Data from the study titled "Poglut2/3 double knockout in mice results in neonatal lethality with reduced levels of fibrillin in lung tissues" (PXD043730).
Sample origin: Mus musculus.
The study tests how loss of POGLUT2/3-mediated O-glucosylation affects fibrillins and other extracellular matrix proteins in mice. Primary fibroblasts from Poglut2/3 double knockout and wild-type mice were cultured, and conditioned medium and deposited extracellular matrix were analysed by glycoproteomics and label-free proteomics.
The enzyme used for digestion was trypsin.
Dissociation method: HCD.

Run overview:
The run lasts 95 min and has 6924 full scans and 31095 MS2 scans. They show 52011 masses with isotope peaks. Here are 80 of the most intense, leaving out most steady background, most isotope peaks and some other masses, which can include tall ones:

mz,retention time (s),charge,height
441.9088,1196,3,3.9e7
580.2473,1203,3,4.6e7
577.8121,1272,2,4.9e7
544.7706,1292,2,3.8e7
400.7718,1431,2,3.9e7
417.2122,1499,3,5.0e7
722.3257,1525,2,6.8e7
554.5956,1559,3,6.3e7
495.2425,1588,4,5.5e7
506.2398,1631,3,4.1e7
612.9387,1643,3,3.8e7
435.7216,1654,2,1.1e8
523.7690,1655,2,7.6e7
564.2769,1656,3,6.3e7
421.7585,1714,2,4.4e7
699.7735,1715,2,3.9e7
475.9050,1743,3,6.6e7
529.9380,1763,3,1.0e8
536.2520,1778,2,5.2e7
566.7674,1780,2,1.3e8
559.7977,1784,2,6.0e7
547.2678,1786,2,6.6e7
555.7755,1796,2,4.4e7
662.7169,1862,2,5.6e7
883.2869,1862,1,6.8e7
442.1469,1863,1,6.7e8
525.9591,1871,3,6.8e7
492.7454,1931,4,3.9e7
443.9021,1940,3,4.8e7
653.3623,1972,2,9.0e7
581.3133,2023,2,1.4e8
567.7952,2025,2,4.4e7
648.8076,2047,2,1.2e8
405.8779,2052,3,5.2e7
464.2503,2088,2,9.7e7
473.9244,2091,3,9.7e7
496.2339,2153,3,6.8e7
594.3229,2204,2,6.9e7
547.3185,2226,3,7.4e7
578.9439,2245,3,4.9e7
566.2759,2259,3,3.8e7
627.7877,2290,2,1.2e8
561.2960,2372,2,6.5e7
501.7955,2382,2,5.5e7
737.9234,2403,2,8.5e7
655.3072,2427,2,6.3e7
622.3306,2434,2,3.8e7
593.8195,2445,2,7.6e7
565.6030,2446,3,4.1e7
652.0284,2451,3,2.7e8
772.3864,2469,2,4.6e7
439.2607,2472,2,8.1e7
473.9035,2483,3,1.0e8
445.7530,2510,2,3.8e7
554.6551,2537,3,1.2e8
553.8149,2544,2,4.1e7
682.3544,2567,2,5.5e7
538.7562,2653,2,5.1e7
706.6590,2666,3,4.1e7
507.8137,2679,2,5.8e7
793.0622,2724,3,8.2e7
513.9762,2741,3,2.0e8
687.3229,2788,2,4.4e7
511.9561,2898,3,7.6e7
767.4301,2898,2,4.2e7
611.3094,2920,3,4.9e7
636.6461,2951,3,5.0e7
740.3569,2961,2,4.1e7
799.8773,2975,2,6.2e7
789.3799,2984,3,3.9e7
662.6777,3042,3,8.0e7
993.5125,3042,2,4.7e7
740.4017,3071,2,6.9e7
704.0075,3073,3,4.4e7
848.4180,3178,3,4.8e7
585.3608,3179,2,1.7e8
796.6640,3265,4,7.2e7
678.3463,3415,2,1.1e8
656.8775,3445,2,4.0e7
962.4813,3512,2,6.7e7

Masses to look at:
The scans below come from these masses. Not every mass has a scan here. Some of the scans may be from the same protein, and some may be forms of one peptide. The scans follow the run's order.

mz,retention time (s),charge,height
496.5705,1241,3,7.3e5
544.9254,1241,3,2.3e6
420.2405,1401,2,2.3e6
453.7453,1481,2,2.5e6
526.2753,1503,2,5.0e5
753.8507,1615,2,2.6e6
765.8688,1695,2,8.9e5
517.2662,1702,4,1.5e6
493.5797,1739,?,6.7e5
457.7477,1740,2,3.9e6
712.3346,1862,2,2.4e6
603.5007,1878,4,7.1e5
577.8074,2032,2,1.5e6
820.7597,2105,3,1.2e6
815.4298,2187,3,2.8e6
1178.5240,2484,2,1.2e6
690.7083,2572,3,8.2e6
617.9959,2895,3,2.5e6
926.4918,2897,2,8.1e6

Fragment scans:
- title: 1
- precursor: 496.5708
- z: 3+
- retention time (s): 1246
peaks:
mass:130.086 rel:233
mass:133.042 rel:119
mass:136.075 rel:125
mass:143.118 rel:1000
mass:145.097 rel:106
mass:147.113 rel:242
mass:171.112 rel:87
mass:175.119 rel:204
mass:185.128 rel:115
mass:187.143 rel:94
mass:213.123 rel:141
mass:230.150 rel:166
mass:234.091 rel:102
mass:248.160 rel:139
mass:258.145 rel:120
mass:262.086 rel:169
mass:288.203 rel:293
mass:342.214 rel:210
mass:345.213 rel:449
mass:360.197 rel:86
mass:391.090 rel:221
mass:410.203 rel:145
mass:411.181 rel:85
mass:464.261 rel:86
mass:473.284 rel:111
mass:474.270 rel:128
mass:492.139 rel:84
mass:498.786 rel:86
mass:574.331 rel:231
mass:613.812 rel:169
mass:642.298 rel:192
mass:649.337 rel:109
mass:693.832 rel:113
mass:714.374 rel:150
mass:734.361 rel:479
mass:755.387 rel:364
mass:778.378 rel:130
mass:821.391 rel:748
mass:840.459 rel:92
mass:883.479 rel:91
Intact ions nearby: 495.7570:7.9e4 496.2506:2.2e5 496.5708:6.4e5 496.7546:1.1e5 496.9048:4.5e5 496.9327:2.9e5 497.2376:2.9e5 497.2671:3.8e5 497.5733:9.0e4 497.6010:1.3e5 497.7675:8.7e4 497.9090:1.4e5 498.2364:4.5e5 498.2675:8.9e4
Explained peaks: y3 = 345.213, y6 = 755.387, y1 = 147.113, y1-NH3 = 130.086, int(C[+57.0215]DD) = 391.090, y5 = 642.298, b2 = 262.086, y10^2 = 613.812, y2-H2O = 230.150, y2 = 248.160, imm. C(cam) = 133.042, y11^2 = 693.832, a2 = 234.091, y7 = 883.479, y4-H2O = 464.261, y8^2 = 498.786, int(LC[+57.0215]H) = 411.181, b4 = 492.139
Candidate: TC[+57.0215]DDLKLC[+57.0215]HPTK
Reliability: very strong
Source protein: Collagen alpha-2(V) chain (Col5a2, Q3U962)

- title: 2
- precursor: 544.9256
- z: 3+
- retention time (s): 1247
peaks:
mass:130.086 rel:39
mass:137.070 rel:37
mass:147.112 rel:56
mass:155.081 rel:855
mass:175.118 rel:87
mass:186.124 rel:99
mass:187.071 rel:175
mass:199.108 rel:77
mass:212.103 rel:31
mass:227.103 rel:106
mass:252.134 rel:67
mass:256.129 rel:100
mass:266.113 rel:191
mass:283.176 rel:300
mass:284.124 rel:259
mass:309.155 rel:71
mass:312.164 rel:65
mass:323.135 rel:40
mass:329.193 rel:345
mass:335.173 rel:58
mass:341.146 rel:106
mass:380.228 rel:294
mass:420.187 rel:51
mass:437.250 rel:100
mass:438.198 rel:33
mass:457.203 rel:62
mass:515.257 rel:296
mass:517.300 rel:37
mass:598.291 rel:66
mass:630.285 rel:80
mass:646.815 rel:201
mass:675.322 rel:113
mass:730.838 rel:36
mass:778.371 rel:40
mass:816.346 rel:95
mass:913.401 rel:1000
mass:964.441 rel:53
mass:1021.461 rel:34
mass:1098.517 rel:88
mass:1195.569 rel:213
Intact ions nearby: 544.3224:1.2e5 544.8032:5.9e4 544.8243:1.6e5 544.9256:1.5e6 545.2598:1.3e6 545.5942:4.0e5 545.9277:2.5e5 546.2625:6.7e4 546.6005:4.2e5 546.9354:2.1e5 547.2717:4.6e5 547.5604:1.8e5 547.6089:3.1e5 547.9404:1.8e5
Explained peaks: y9 = 913.401, b2 = 155.081, y3 = 329.193, int(PGK) = 283.176, y5 = 515.257, int(PPGK) = 380.228, b3 = 284.124, y12 = 1195.569, y13^2 = 646.815, b3-H2O = 266.113, int(EG) = 187.071, y14^2 = 675.322, b4 = 341.146, int(PE) = 227.103, int(PGKPG) = 437.250, a3 = 256.129, int(GK) = 186.124, y8 = 816.346, y11 = 1098.517, y1 = 175.118, y6 = 630.285, int(PE-CO) = 199.108, int(GPPG) = 309.155, int(GPP) = 252.134, y12^2 = 598.291, y3-NH3 = 312.164, y9^2 = 457.203, b5-H2O = 420.187, b4-H2O = 323.135, b2-H2O = 137.070, y15-H2O^2 = 730.838, b5 = 438.198
Candidate: GPEGPPGKPGEDGEPGR
Reliability: very strong
Source protein: Collagen alpha-2(V) chain (Col5a2, Q3U962)

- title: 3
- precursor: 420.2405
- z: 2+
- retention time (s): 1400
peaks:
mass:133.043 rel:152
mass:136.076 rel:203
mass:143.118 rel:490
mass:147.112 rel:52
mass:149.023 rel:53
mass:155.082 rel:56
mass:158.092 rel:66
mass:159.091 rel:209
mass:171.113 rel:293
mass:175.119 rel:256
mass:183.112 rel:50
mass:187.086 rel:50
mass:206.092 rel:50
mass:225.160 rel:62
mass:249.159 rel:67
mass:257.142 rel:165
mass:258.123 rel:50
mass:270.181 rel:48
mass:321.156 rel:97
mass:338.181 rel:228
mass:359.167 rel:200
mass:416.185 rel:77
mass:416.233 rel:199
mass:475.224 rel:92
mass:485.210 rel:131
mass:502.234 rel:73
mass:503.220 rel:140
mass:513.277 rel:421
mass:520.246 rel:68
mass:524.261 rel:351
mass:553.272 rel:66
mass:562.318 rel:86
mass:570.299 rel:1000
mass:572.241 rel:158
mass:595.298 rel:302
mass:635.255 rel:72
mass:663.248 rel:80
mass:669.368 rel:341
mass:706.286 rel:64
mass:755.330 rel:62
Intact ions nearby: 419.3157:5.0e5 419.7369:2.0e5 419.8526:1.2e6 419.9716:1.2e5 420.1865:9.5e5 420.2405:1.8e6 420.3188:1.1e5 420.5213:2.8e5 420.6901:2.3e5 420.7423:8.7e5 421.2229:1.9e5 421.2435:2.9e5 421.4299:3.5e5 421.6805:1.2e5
Explained peaks: y6 = 570.299, a2 = 143.118, y5 = 513.277, y7 = 669.368, b2 = 171.113, y1 = 175.119, y5^2 = 257.142, y1-NH3 = 158.092, y6-NH3 = 553.272, int(GP) = 155.082, b3 = 270.181
Candidate: GLVGPPGSR
Reliability: very strong
Source protein: Collagen alpha-2(V) chain (Col5a2, Q3U962) (or a close relative)
Likely interfering peptide: RSDGSC[+57.0215]AWYR, charge 3, m/z 419.85; its peaks: y2 = 338.181, b3 = 359.167, b4 = 416.185, b5 = 503.220, y3 = 524.261, y4 = 595.298, b6 = 663.248, y5 = 755.330

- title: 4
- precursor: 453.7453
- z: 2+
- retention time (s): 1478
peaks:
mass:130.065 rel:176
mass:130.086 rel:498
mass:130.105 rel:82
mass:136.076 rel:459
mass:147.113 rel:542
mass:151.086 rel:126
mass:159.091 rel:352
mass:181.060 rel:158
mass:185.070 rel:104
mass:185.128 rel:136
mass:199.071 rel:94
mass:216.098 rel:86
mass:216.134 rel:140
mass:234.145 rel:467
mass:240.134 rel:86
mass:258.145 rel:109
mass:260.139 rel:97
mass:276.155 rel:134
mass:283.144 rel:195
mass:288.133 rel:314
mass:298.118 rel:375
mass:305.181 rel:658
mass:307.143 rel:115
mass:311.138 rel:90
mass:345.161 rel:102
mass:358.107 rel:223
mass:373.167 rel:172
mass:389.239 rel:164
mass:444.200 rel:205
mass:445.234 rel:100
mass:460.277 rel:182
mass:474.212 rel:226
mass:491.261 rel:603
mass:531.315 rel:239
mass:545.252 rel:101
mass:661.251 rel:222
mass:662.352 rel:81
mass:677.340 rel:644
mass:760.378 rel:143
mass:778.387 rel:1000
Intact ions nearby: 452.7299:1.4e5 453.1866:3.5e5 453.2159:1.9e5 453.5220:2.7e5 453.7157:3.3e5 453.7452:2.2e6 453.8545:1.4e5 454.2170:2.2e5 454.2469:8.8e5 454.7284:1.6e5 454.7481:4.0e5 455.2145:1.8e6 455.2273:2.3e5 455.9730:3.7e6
Explained peaks: y6 = 778.387, y3 = 305.181, y5 = 677.340, y4 = 491.261, y1 = 147.113, y1-NH3 = 130.086, y2 = 234.145, imm. W = 159.091, int(TW) = 288.133, int(TWW) = 474.212, int(WWA) = 444.200, int(WW) = 373.167, b6 = 760.378, y2-H2O = 216.134, int(TWWA) = 545.252, parent-NH3^2 = 445.234, int(TW-CO) = 260.139
Candidate: KTWWASK
Reliability: very strong
Source protein: Collagen alpha-2(V) chain (Col5a2, Q3U962)

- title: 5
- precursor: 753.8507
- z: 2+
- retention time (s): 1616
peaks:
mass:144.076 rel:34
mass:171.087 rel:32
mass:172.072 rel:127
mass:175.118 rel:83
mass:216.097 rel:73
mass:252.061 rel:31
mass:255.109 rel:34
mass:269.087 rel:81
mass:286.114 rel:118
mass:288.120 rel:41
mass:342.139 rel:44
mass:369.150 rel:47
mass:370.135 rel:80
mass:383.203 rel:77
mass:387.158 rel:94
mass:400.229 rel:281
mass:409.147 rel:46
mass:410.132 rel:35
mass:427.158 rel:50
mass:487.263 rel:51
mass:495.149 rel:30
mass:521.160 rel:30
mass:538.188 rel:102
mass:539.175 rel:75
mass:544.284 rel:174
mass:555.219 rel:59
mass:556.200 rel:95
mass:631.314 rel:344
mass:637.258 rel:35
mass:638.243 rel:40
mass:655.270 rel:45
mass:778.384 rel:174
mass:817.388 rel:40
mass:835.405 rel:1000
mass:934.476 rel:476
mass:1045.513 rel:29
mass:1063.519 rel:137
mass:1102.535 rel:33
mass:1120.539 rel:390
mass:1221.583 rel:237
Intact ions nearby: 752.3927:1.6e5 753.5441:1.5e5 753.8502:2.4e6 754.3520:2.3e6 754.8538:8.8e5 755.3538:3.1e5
Explained peaks: y9 = 835.405, y10 = 934.476, y12 = 1120.539, y7 = 631.314, y4 = 400.229, y13 = 1221.583, y6 = 544.284, y8 = 778.384, y11 = 1063.519, b2 = 172.072, b3 = 286.114, b6-NH3 = 556.200, b4 = 387.158, y1 = 175.118, b3-NH3 = 269.087, b4-NH3 = 370.135, y4-NH3 = 383.203, int(NT) = 216.097, b6-H2O = 555.219, y5 = 487.263, b5-NH3 = 427.158, b4-H2O = 369.150, b7-NH3 = 655.270, int(TGE) = 288.120, y9-H2O = 817.388, a2 = 144.076, y12-H2O = 1102.535, y11-H2O = 1045.513
Candidate: NGNTGEVGFSGSPGAR
Reliability: very strong
Source protein: Collagen alpha-2(V) chain (Col5a2, Q3U962)

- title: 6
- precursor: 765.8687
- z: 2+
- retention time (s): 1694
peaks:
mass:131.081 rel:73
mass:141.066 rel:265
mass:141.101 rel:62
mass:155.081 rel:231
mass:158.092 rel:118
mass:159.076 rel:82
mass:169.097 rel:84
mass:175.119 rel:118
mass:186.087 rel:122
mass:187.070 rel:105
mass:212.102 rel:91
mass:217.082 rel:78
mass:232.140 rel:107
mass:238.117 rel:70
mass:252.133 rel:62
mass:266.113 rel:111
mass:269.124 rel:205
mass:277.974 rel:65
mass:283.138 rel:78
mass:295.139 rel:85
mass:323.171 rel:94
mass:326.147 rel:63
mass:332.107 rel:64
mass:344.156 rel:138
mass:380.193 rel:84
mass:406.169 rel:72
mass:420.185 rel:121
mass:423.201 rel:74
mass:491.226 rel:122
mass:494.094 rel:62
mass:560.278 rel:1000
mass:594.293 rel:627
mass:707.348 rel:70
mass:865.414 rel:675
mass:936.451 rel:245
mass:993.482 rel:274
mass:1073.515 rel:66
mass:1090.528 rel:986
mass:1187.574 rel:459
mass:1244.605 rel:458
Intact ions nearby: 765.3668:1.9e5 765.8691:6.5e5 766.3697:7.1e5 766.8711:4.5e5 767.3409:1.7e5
Explained peaks: y6 = 560.278, y12 = 1090.528, y9 = 865.414, y13^2 = 594.293, y13 = 1187.574, y14 = 1244.605, y11 = 993.482, b2-H2O = 141.066, y10 = 936.451, int(GP) = 155.081, b3-H2O = 269.124, b4 = 344.156, int(QG) = 186.087, y1-NH3 = 158.092, y1 = 175.119, y2 = 232.140, int(PPGA) = 323.171, int(QGPP) = 380.193, b2 = 159.076, int(QGP) = 283.138, b5-H2O = 423.201, a2 = 131.081, y7 = 707.348, b4-H2O = 326.147, int(GPP) = 252.133
Candidate: GTQGPPGATGFP[+15.9949]GSAGR
Reliability: moderate
Source protein: Collagen alpha-2(V) chain (Col5a2, Q3U962), if the peptide is right

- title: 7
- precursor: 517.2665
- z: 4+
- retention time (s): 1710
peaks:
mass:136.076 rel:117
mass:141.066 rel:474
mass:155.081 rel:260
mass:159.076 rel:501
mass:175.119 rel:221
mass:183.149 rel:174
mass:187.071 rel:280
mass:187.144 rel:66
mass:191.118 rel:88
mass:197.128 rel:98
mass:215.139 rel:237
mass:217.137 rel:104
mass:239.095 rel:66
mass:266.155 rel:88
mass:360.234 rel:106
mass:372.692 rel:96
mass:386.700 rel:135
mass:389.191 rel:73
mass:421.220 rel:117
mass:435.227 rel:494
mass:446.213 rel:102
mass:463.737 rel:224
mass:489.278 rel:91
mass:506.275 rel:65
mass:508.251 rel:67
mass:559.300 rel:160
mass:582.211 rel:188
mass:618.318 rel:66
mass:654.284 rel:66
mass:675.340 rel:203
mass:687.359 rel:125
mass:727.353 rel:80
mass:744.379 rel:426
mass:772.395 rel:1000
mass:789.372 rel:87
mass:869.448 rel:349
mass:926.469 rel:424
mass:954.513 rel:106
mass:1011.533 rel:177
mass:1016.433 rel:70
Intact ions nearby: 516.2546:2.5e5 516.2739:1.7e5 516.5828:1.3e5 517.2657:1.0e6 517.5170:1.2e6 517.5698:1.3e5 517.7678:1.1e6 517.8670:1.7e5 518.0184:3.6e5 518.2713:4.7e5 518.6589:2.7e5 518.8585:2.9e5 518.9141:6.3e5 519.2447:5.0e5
Explained peaks: y7 = 772.395, a2 = 159.076, y8^2 = 435.227, y9 = 926.469, y8 = 869.448, b2 = 187.071, int(PG) = 155.081, y9^2 = 463.737, y1 = 175.119, y6 = 675.340, int(PGPHGI) = 559.300, y7^2 = 386.700, y3 = 360.234, int(PGPHG) = 446.213, y4 = 489.278, b8-H2O = 727.353, int(PGPH) = 389.191, y5 = 618.318
Candidate: GEPGPHGIQGPIGPPGEEGKR
Reliability: strong
Source protein: Collagen alpha-2(V) chain (Col5a2, Q3U962)

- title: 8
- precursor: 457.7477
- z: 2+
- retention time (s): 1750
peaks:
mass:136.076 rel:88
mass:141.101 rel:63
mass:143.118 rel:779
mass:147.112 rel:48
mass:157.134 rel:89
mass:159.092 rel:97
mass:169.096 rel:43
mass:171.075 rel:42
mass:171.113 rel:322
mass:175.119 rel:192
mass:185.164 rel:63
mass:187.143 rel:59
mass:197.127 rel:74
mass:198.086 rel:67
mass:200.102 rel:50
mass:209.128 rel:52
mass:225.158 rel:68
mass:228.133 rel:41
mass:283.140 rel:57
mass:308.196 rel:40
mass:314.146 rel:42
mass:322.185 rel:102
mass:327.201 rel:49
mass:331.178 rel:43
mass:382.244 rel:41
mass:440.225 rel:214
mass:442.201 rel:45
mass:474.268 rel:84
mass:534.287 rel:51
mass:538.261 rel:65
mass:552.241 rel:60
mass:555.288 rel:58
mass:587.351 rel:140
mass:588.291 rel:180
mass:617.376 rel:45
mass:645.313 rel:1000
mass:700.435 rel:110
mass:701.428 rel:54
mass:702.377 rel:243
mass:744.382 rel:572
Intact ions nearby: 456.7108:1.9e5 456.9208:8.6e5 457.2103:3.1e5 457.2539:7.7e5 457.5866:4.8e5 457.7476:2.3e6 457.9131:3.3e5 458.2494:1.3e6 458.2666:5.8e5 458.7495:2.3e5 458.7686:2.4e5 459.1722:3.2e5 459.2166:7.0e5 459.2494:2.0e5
Explained peaks: y6 = 645.313, a2 = 143.118, y7 = 744.382, b2 = 171.113, y1 = 175.119, y5 = 588.291, int(PGQ) = 283.140, b4 = 327.201
Candidate: GIVGMPGQR
Reliability: very strong
Source protein: Collagen alpha-2(V) chain (Col5a2, Q3U962)

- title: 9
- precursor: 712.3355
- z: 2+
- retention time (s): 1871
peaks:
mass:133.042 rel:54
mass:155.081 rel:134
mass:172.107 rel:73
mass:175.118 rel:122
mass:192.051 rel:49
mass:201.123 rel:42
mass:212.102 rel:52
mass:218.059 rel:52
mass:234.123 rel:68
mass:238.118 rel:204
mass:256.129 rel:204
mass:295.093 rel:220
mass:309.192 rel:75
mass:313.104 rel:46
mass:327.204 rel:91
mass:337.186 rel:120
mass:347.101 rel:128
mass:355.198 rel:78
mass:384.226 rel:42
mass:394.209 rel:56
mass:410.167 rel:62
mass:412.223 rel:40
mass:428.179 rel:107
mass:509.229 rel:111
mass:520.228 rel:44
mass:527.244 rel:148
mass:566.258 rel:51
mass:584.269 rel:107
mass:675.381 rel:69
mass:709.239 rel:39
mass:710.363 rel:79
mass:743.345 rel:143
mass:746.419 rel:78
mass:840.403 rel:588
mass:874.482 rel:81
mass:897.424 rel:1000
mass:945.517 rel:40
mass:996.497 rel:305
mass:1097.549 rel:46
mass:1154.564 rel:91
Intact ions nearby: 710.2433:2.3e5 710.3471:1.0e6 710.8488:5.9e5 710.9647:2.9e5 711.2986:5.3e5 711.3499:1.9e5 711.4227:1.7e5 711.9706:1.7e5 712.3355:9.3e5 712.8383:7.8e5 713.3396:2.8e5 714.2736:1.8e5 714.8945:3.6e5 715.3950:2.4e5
Explained peaks: y9 = 897.424, y8 = 840.403, y10 = 996.497, int(PGT) = 256.129, int(PGT-H2O) = 238.118, b6 = 527.244, y7 = 743.345, int(PG) = 155.081, y1 = 175.118, b6-H2O = 509.229, b5 = 428.179, b7 = 584.269, y12 = 1154.564, int(PGTV) = 355.198, b5-H2O = 410.167, b7-H2O = 566.258, y11 = 1097.549, int(TV) = 201.123, int(PGTVG) = 412.223
Candidate: GDPGTVGPPGPMGER
Reliability: very strong
Source protein: Collagen alpha-2(V) chain (Col5a2, Q3U962)

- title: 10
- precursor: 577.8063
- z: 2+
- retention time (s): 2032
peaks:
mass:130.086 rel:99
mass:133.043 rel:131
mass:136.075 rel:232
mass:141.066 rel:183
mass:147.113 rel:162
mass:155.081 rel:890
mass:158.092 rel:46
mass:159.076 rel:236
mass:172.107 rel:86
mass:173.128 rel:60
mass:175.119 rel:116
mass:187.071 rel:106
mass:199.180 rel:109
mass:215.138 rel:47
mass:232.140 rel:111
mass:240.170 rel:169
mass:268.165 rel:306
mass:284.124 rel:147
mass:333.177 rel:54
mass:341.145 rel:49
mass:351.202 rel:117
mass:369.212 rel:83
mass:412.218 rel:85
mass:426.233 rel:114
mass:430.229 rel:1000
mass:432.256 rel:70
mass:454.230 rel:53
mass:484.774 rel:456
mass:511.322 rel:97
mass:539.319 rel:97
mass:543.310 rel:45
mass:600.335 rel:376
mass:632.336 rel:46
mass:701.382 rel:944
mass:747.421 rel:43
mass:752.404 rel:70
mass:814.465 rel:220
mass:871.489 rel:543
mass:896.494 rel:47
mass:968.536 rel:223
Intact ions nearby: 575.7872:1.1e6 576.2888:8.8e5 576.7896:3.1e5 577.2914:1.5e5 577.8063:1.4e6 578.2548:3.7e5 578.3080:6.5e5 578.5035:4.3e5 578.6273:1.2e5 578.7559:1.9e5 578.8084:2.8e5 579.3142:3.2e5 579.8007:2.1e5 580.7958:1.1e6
Explained peaks: y4 = 430.229, y7 = 701.382, int(PG) = 155.081, y9 = 871.489, y10^2 = 484.774, y6 = 600.335, int(PGI) = 268.165, a2 = 159.076, y10 = 968.536, y8 = 814.465, y1 = 147.113, b3 = 284.124, a5 = 426.233, b2 = 187.071, y1-NH3 = 130.086, int(PGITGL) = 539.319, y4-H2O = 412.218, int(PGIT) = 369.212, y3 = 333.177, b5 = 454.230, b4 = 341.145, int(IT) = 215.138, y5 = 543.310
Candidate: GEPGITGLPGEK
Reliability: very strong
Source protein: Collagen alpha-2(V) chain (Col5a2, Q3U962)

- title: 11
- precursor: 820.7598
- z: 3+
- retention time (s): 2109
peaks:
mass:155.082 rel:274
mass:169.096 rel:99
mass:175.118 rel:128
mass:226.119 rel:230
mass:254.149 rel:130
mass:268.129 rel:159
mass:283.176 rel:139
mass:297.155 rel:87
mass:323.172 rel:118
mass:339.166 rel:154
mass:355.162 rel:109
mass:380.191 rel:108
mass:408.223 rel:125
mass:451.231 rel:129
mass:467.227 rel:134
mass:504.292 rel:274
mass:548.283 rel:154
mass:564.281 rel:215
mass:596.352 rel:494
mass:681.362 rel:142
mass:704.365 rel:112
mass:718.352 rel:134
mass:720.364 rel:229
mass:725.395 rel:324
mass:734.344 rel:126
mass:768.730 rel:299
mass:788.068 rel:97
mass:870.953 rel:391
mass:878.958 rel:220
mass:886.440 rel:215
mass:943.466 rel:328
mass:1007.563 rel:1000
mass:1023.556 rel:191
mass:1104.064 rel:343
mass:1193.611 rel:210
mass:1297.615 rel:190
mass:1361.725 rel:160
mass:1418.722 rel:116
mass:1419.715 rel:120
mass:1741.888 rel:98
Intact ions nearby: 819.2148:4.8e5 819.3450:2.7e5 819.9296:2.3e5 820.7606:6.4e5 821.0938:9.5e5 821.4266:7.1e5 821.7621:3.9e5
Explained peaks: y10 = 1007.563, y6 = 596.352, y19^2 = 870.953, y25^2 = 1104.064, y7 = 725.395, y26^3 = 768.730, int(GP) = 155.082, y10^2 = 504.292, int(GPA) = 226.119, b9 = 720.364, y12 = 1193.611, y14 = 1361.725, int(GPP[+15.9949]) = 268.129, int(P[+15.9949]GPA) = 339.166, y14^2 = 681.362, int(PGK) = 283.176, int(P[+15.9949]GPAGA) = 467.227, b3 = 254.149, int(PAGAPG) = 451.231, y1 = 175.118, y15 iso1 = 1419.715, int(APGP) = 323.172, y15 = 1418.722, int(PAGE) = 355.162, int(PGPAG) = 380.191, int(PA) = 169.096, int(PAGA) = 297.155
Candidate: VGPP[+15.9949]GPAGAPGPAGPAGEPGKEGPPGLR
Reliability: very weak
Competing matches: VGPPGPAGAP[+15.9949]GPAGPAGEPGKEGPPGLR, very weak
Source protein: Collagen alpha-2(V) chain (Col5a2, Q3U962), if the peptide is right

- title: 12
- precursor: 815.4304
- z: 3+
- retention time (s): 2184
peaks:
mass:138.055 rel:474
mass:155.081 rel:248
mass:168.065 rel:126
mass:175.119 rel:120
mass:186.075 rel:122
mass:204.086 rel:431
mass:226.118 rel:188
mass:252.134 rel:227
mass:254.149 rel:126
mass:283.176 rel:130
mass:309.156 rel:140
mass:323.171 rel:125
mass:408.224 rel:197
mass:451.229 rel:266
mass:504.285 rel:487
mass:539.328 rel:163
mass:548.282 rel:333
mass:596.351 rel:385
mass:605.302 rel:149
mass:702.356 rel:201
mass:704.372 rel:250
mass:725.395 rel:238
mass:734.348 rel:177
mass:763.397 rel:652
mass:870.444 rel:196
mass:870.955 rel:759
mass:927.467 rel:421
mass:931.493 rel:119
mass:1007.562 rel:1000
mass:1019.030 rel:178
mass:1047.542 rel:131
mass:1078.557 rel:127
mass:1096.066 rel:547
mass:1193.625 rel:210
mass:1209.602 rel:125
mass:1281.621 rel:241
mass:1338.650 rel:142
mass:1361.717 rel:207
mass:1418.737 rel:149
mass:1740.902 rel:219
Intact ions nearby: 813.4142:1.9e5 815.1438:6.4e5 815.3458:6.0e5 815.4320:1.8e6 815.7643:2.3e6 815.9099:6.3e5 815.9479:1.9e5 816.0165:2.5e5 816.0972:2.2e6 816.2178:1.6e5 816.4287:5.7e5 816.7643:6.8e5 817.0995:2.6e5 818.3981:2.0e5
Explained peaks: y10 = 1007.562, y19^2 = 870.955, y26^3 = 763.397, y25^2 = 1096.066, y10^2 = 504.285, y6 = 596.351, int(PGPAGA) = 451.229, b9 = 704.372, int(GP) = 155.081, y7 = 725.395, int(GPP) = 252.134, y19 = 1740.902, y12 = 1193.625, y14 = 1361.717, b5 = 408.224, int(GPA) = 226.118, y23^2 = 1019.030, y5 = 539.328, y15 = 1418.737, int(GPPG) = 309.156, y24^2 = 1047.542, int(PGK) = 283.176, b3 = 254.149, int(PGPA) = 323.171, y1 = 175.119
Candidate: VGPPGPAGAPGPAGPAGEPGKEGPPGLR
Reliability: strong
Source protein: Collagen alpha-2(V) chain (Col5a2, Q3U962)

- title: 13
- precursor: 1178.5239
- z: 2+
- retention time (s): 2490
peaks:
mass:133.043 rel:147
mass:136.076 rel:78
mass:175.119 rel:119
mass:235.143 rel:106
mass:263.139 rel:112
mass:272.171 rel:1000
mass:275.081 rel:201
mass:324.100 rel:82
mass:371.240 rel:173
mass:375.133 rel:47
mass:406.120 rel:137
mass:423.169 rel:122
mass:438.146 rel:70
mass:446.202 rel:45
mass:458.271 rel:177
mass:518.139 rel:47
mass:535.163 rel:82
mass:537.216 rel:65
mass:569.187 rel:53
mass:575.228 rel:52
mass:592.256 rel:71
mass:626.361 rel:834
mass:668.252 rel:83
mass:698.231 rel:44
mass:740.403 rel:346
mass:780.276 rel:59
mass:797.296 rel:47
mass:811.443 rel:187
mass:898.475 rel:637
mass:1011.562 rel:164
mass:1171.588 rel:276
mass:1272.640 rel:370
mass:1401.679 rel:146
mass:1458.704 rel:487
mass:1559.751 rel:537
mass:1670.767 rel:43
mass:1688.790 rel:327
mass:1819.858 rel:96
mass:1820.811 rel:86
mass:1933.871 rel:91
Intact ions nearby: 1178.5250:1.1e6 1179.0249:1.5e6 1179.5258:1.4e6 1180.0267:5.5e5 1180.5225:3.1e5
Explained peaks: y2 = 272.171, y6 = 626.361, y9 = 898.475, y15 = 1559.751, y14 = 1458.704, y12 = 1272.640, y7 = 740.403, y16 = 1688.790, y11 = 1171.588, int(C[+57.0215]N) = 275.081, y8 = 811.443, y4 = 458.271, y3 = 371.240, y10 = 1011.562, imm. C(cam) = 133.043, y13 = 1401.679, int(C[+57.0215]NM) = 406.120, b3 = 423.169, y1 = 175.119, b2 = 263.139, a2 = 235.143, y18 = 1933.871, b5 = 668.252, int(C[+57.0215]NME) = 535.163, int(YC[+57.0215]) = 324.100, imm. Y = 136.076, int(YC[+57.0215]N) = 438.146, b4 = 537.216, b6-NH3 = 780.276, int(YC[+57.0215]NM) = 569.187, int(NME) = 375.133, b6 = 797.296, y16-H2O = 1670.767
Candidate: VYC[+57.0215]NMETGETC[+57.0215]ISANPASVPR
Reliability: very strong
Source protein: Collagen alpha-2(V) chain (Col5a2, Q3U962)

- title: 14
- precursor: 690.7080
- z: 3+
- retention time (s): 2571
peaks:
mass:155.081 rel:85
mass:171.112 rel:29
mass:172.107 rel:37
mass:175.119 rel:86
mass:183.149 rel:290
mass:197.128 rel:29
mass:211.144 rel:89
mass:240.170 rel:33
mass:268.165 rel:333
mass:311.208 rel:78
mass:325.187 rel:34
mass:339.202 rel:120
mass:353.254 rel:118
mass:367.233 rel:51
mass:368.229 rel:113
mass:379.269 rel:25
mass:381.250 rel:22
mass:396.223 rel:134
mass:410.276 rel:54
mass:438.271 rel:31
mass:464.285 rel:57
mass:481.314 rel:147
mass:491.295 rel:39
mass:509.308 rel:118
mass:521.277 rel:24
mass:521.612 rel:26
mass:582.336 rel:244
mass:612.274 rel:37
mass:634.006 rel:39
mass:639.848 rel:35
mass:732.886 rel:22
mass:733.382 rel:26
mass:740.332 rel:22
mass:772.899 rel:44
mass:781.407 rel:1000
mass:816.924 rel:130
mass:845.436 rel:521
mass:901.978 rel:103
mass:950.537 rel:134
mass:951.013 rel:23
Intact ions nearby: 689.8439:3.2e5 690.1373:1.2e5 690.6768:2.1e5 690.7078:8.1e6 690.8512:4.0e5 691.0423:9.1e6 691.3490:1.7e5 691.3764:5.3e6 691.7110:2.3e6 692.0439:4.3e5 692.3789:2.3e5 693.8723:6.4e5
Explained peaks: y16^2 = 781.407, y18^2 = 845.436, b3 = 268.165, int(PL-CO) = 183.149, y12^2 = 582.336, a6 = 481.314, y10 = 950.537, y17^2 = 816.924, int(PLGA) = 339.202, a4 = 353.254, b6 = 509.308, y19^2 = 901.978, int(PL) = 211.144, y1 = 175.119, int(GP) = 155.081, a5 = 410.276, y16-NH3^2 = 772.899, b6-H2O = 491.295, y20^3 = 634.006, int(PGEDGR) = 612.274, y13^2 = 639.848, int(GPLG) = 325.187, a3 = 240.170, b5 = 438.271, b2 = 171.112, y15^2 iso1 = 733.382, y15^2 = 732.886, b4 = 381.250
Candidate: LGPLGAPGEDGRPGPPGSIGIR
Reliability: strong
Source protein: Collagen alpha-2(V) chain (Col5a2, Q3U962)

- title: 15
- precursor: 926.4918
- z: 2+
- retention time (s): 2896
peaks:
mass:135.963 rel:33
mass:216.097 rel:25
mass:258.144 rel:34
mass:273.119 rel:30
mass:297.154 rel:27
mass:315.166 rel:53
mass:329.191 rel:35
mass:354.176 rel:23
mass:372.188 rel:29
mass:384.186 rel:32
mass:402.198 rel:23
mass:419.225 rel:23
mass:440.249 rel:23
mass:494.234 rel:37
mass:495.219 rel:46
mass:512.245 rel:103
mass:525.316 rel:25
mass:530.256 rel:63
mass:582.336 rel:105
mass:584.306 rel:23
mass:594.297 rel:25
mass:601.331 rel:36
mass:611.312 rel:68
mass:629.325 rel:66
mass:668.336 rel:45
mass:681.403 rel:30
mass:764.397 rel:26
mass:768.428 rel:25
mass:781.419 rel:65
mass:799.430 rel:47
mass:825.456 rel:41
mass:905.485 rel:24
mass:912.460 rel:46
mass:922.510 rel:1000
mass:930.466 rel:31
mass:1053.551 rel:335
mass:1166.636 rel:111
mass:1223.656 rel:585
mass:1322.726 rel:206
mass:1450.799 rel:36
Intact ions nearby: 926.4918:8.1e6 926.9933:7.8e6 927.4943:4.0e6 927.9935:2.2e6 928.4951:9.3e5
Explained peaks: y10 = 922.510, y13 = 1223.656, y11 = 1053.551, y14 = 1322.726, y12 = 1166.636, y6 = 582.336, b6-H2O = 512.245, b7-H2O = 611.312, b7 = 629.325, b9-H2O = 781.419, b6 = 530.256, b4 = 315.166, b9 = 799.430, b10-H2O = 912.460, b8-H2O = 668.336, y9 = 825.456, a7 = 601.331, y3 = 329.191, b3 = 258.144, b5-H2O = 384.186, b10 = 930.466, int(GSQ) = 273.119, y7 = 681.403, int(GSQV) = 372.188, b4-H2O = 297.154, y5 = 525.316, int(SQ) = 216.097, y8 = 768.428, y10-NH3 = 905.485, b5 = 402.198
Candidate: SGLGSQVGLMPGSVGPVGPR
Reliability: very strong
Source protein: Collagen alpha-2(V) chain (Col5a2, Q3U962)

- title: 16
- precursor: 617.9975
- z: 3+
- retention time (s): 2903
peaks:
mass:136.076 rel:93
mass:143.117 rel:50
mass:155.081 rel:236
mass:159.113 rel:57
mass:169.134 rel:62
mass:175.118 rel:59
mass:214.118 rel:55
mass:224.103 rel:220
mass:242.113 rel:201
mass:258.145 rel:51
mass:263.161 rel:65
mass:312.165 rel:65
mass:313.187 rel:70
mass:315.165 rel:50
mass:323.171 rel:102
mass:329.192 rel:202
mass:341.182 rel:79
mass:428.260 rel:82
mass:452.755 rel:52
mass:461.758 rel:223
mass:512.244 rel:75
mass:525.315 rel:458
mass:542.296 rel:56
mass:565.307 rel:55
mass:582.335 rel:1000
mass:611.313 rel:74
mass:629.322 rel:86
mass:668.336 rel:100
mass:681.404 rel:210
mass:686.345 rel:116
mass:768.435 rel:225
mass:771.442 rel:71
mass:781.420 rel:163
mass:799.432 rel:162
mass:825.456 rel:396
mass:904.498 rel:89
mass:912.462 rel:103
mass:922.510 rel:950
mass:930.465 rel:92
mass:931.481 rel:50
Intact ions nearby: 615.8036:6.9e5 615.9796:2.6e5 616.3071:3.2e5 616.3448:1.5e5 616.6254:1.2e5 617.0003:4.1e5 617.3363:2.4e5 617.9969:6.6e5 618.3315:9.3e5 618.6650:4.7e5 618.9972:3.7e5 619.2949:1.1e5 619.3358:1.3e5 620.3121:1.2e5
Same neutral mass as scan 15, at another charge and at about the same time. Recurring here: that scan's b10, y3, y5, y6, y7, y8, y9 and y10.
Explained peaks: y6 = 582.335, y10 = 922.510, y5 = 525.315, y9 = 825.456, int(PG) = 155.081, y8 = 768.435, y10^2 = 461.758, int(PGS-H2O) = 224.103, y7 = 681.404, y3 = 329.192, int(PGS) = 242.113, b9-H2O = 781.420, b9 = 799.432, b8 = 686.345, b10-H2O = 912.462, b8-H2O = 668.336, b10 = 930.465, y10-H2O = 904.498, b7 = 629.322, y4 = 428.260, int(PGSV) = 341.182, b6-H2O = 512.244, b7-H2O = 611.313, y5^2 = 263.161, y3-NH3 = 312.165, y1 = 175.118, y6-NH3 = 565.307, y10-H2O^2 = 452.755, b3 = 258.145, b4 = 315.165
Candidate: SGLGSQVGLMPGSVGPVGPR
Reliability: very strong
Source protein: Collagen alpha-2(V) chain (Col5a2, Q3U962)

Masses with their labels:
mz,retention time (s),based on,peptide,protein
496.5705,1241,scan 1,TC[+57.0215]DDLKLC[+57.0215]HPTK,Col5a2
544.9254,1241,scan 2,GPEGPPGKPGEDGEPGR,Col5a2
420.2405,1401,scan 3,GLVGPPGSR,Col5a2 (or a close relative)
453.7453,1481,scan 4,KTWWASK,Col5a2
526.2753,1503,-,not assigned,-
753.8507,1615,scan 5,NGNTGEVGFSGSPGAR,Col5a2
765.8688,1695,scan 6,GTQGPPGATGFP[+15.9949]GSAGR (uncertain),"Col5a2, if the peptide is right"
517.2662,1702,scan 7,GEPGPHGIQGPIGPPGEEGKR,Col5a2
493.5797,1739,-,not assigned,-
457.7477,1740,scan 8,GIVGMPGQR,Col5a2
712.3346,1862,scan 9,GDPGTVGPPGPMGER,Col5a2
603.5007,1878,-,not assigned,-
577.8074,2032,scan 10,GEPGITGLPGEK,Col5a2
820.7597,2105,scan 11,VGPP[+15.9949]GPAGAPGPAGPAGEPGKEGPPGLR (only a guess),"Col5a2, if the peptide is right"
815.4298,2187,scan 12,VGPPGPAGAPGPAGPAGEPGKEGPPGLR,Col5a2
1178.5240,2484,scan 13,VYC[+57.0215]NMETGETC[+57.0215]ISANPASVPR,Col5a2
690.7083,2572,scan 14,LGPLGAPGEDGRPGPPGSIGIR,Col5a2
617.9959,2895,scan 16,SGLGSQVGLMPGSVGPVGPR,Col5a2
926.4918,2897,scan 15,SGLGSQVGLMPGSVGPVGPR,Col5a2

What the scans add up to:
- Scans 1, 2, 3, 4, 5, 7, 8, 9, 10, 12, 13, 14, 15 and 16: 13 peptides of Collagen alpha-2(V) chain (Col5a2, Q3U962). These scans cover residues 200-219, 253-285, 481-501, 505-519, 585-606, 718-729, 820-828, 915-942, 991-999, 1293-1304 and 1324-1351 of its 1497 residues. 1 of the peptides could also come from a close relative. Scans 6 and 11 may belong here too.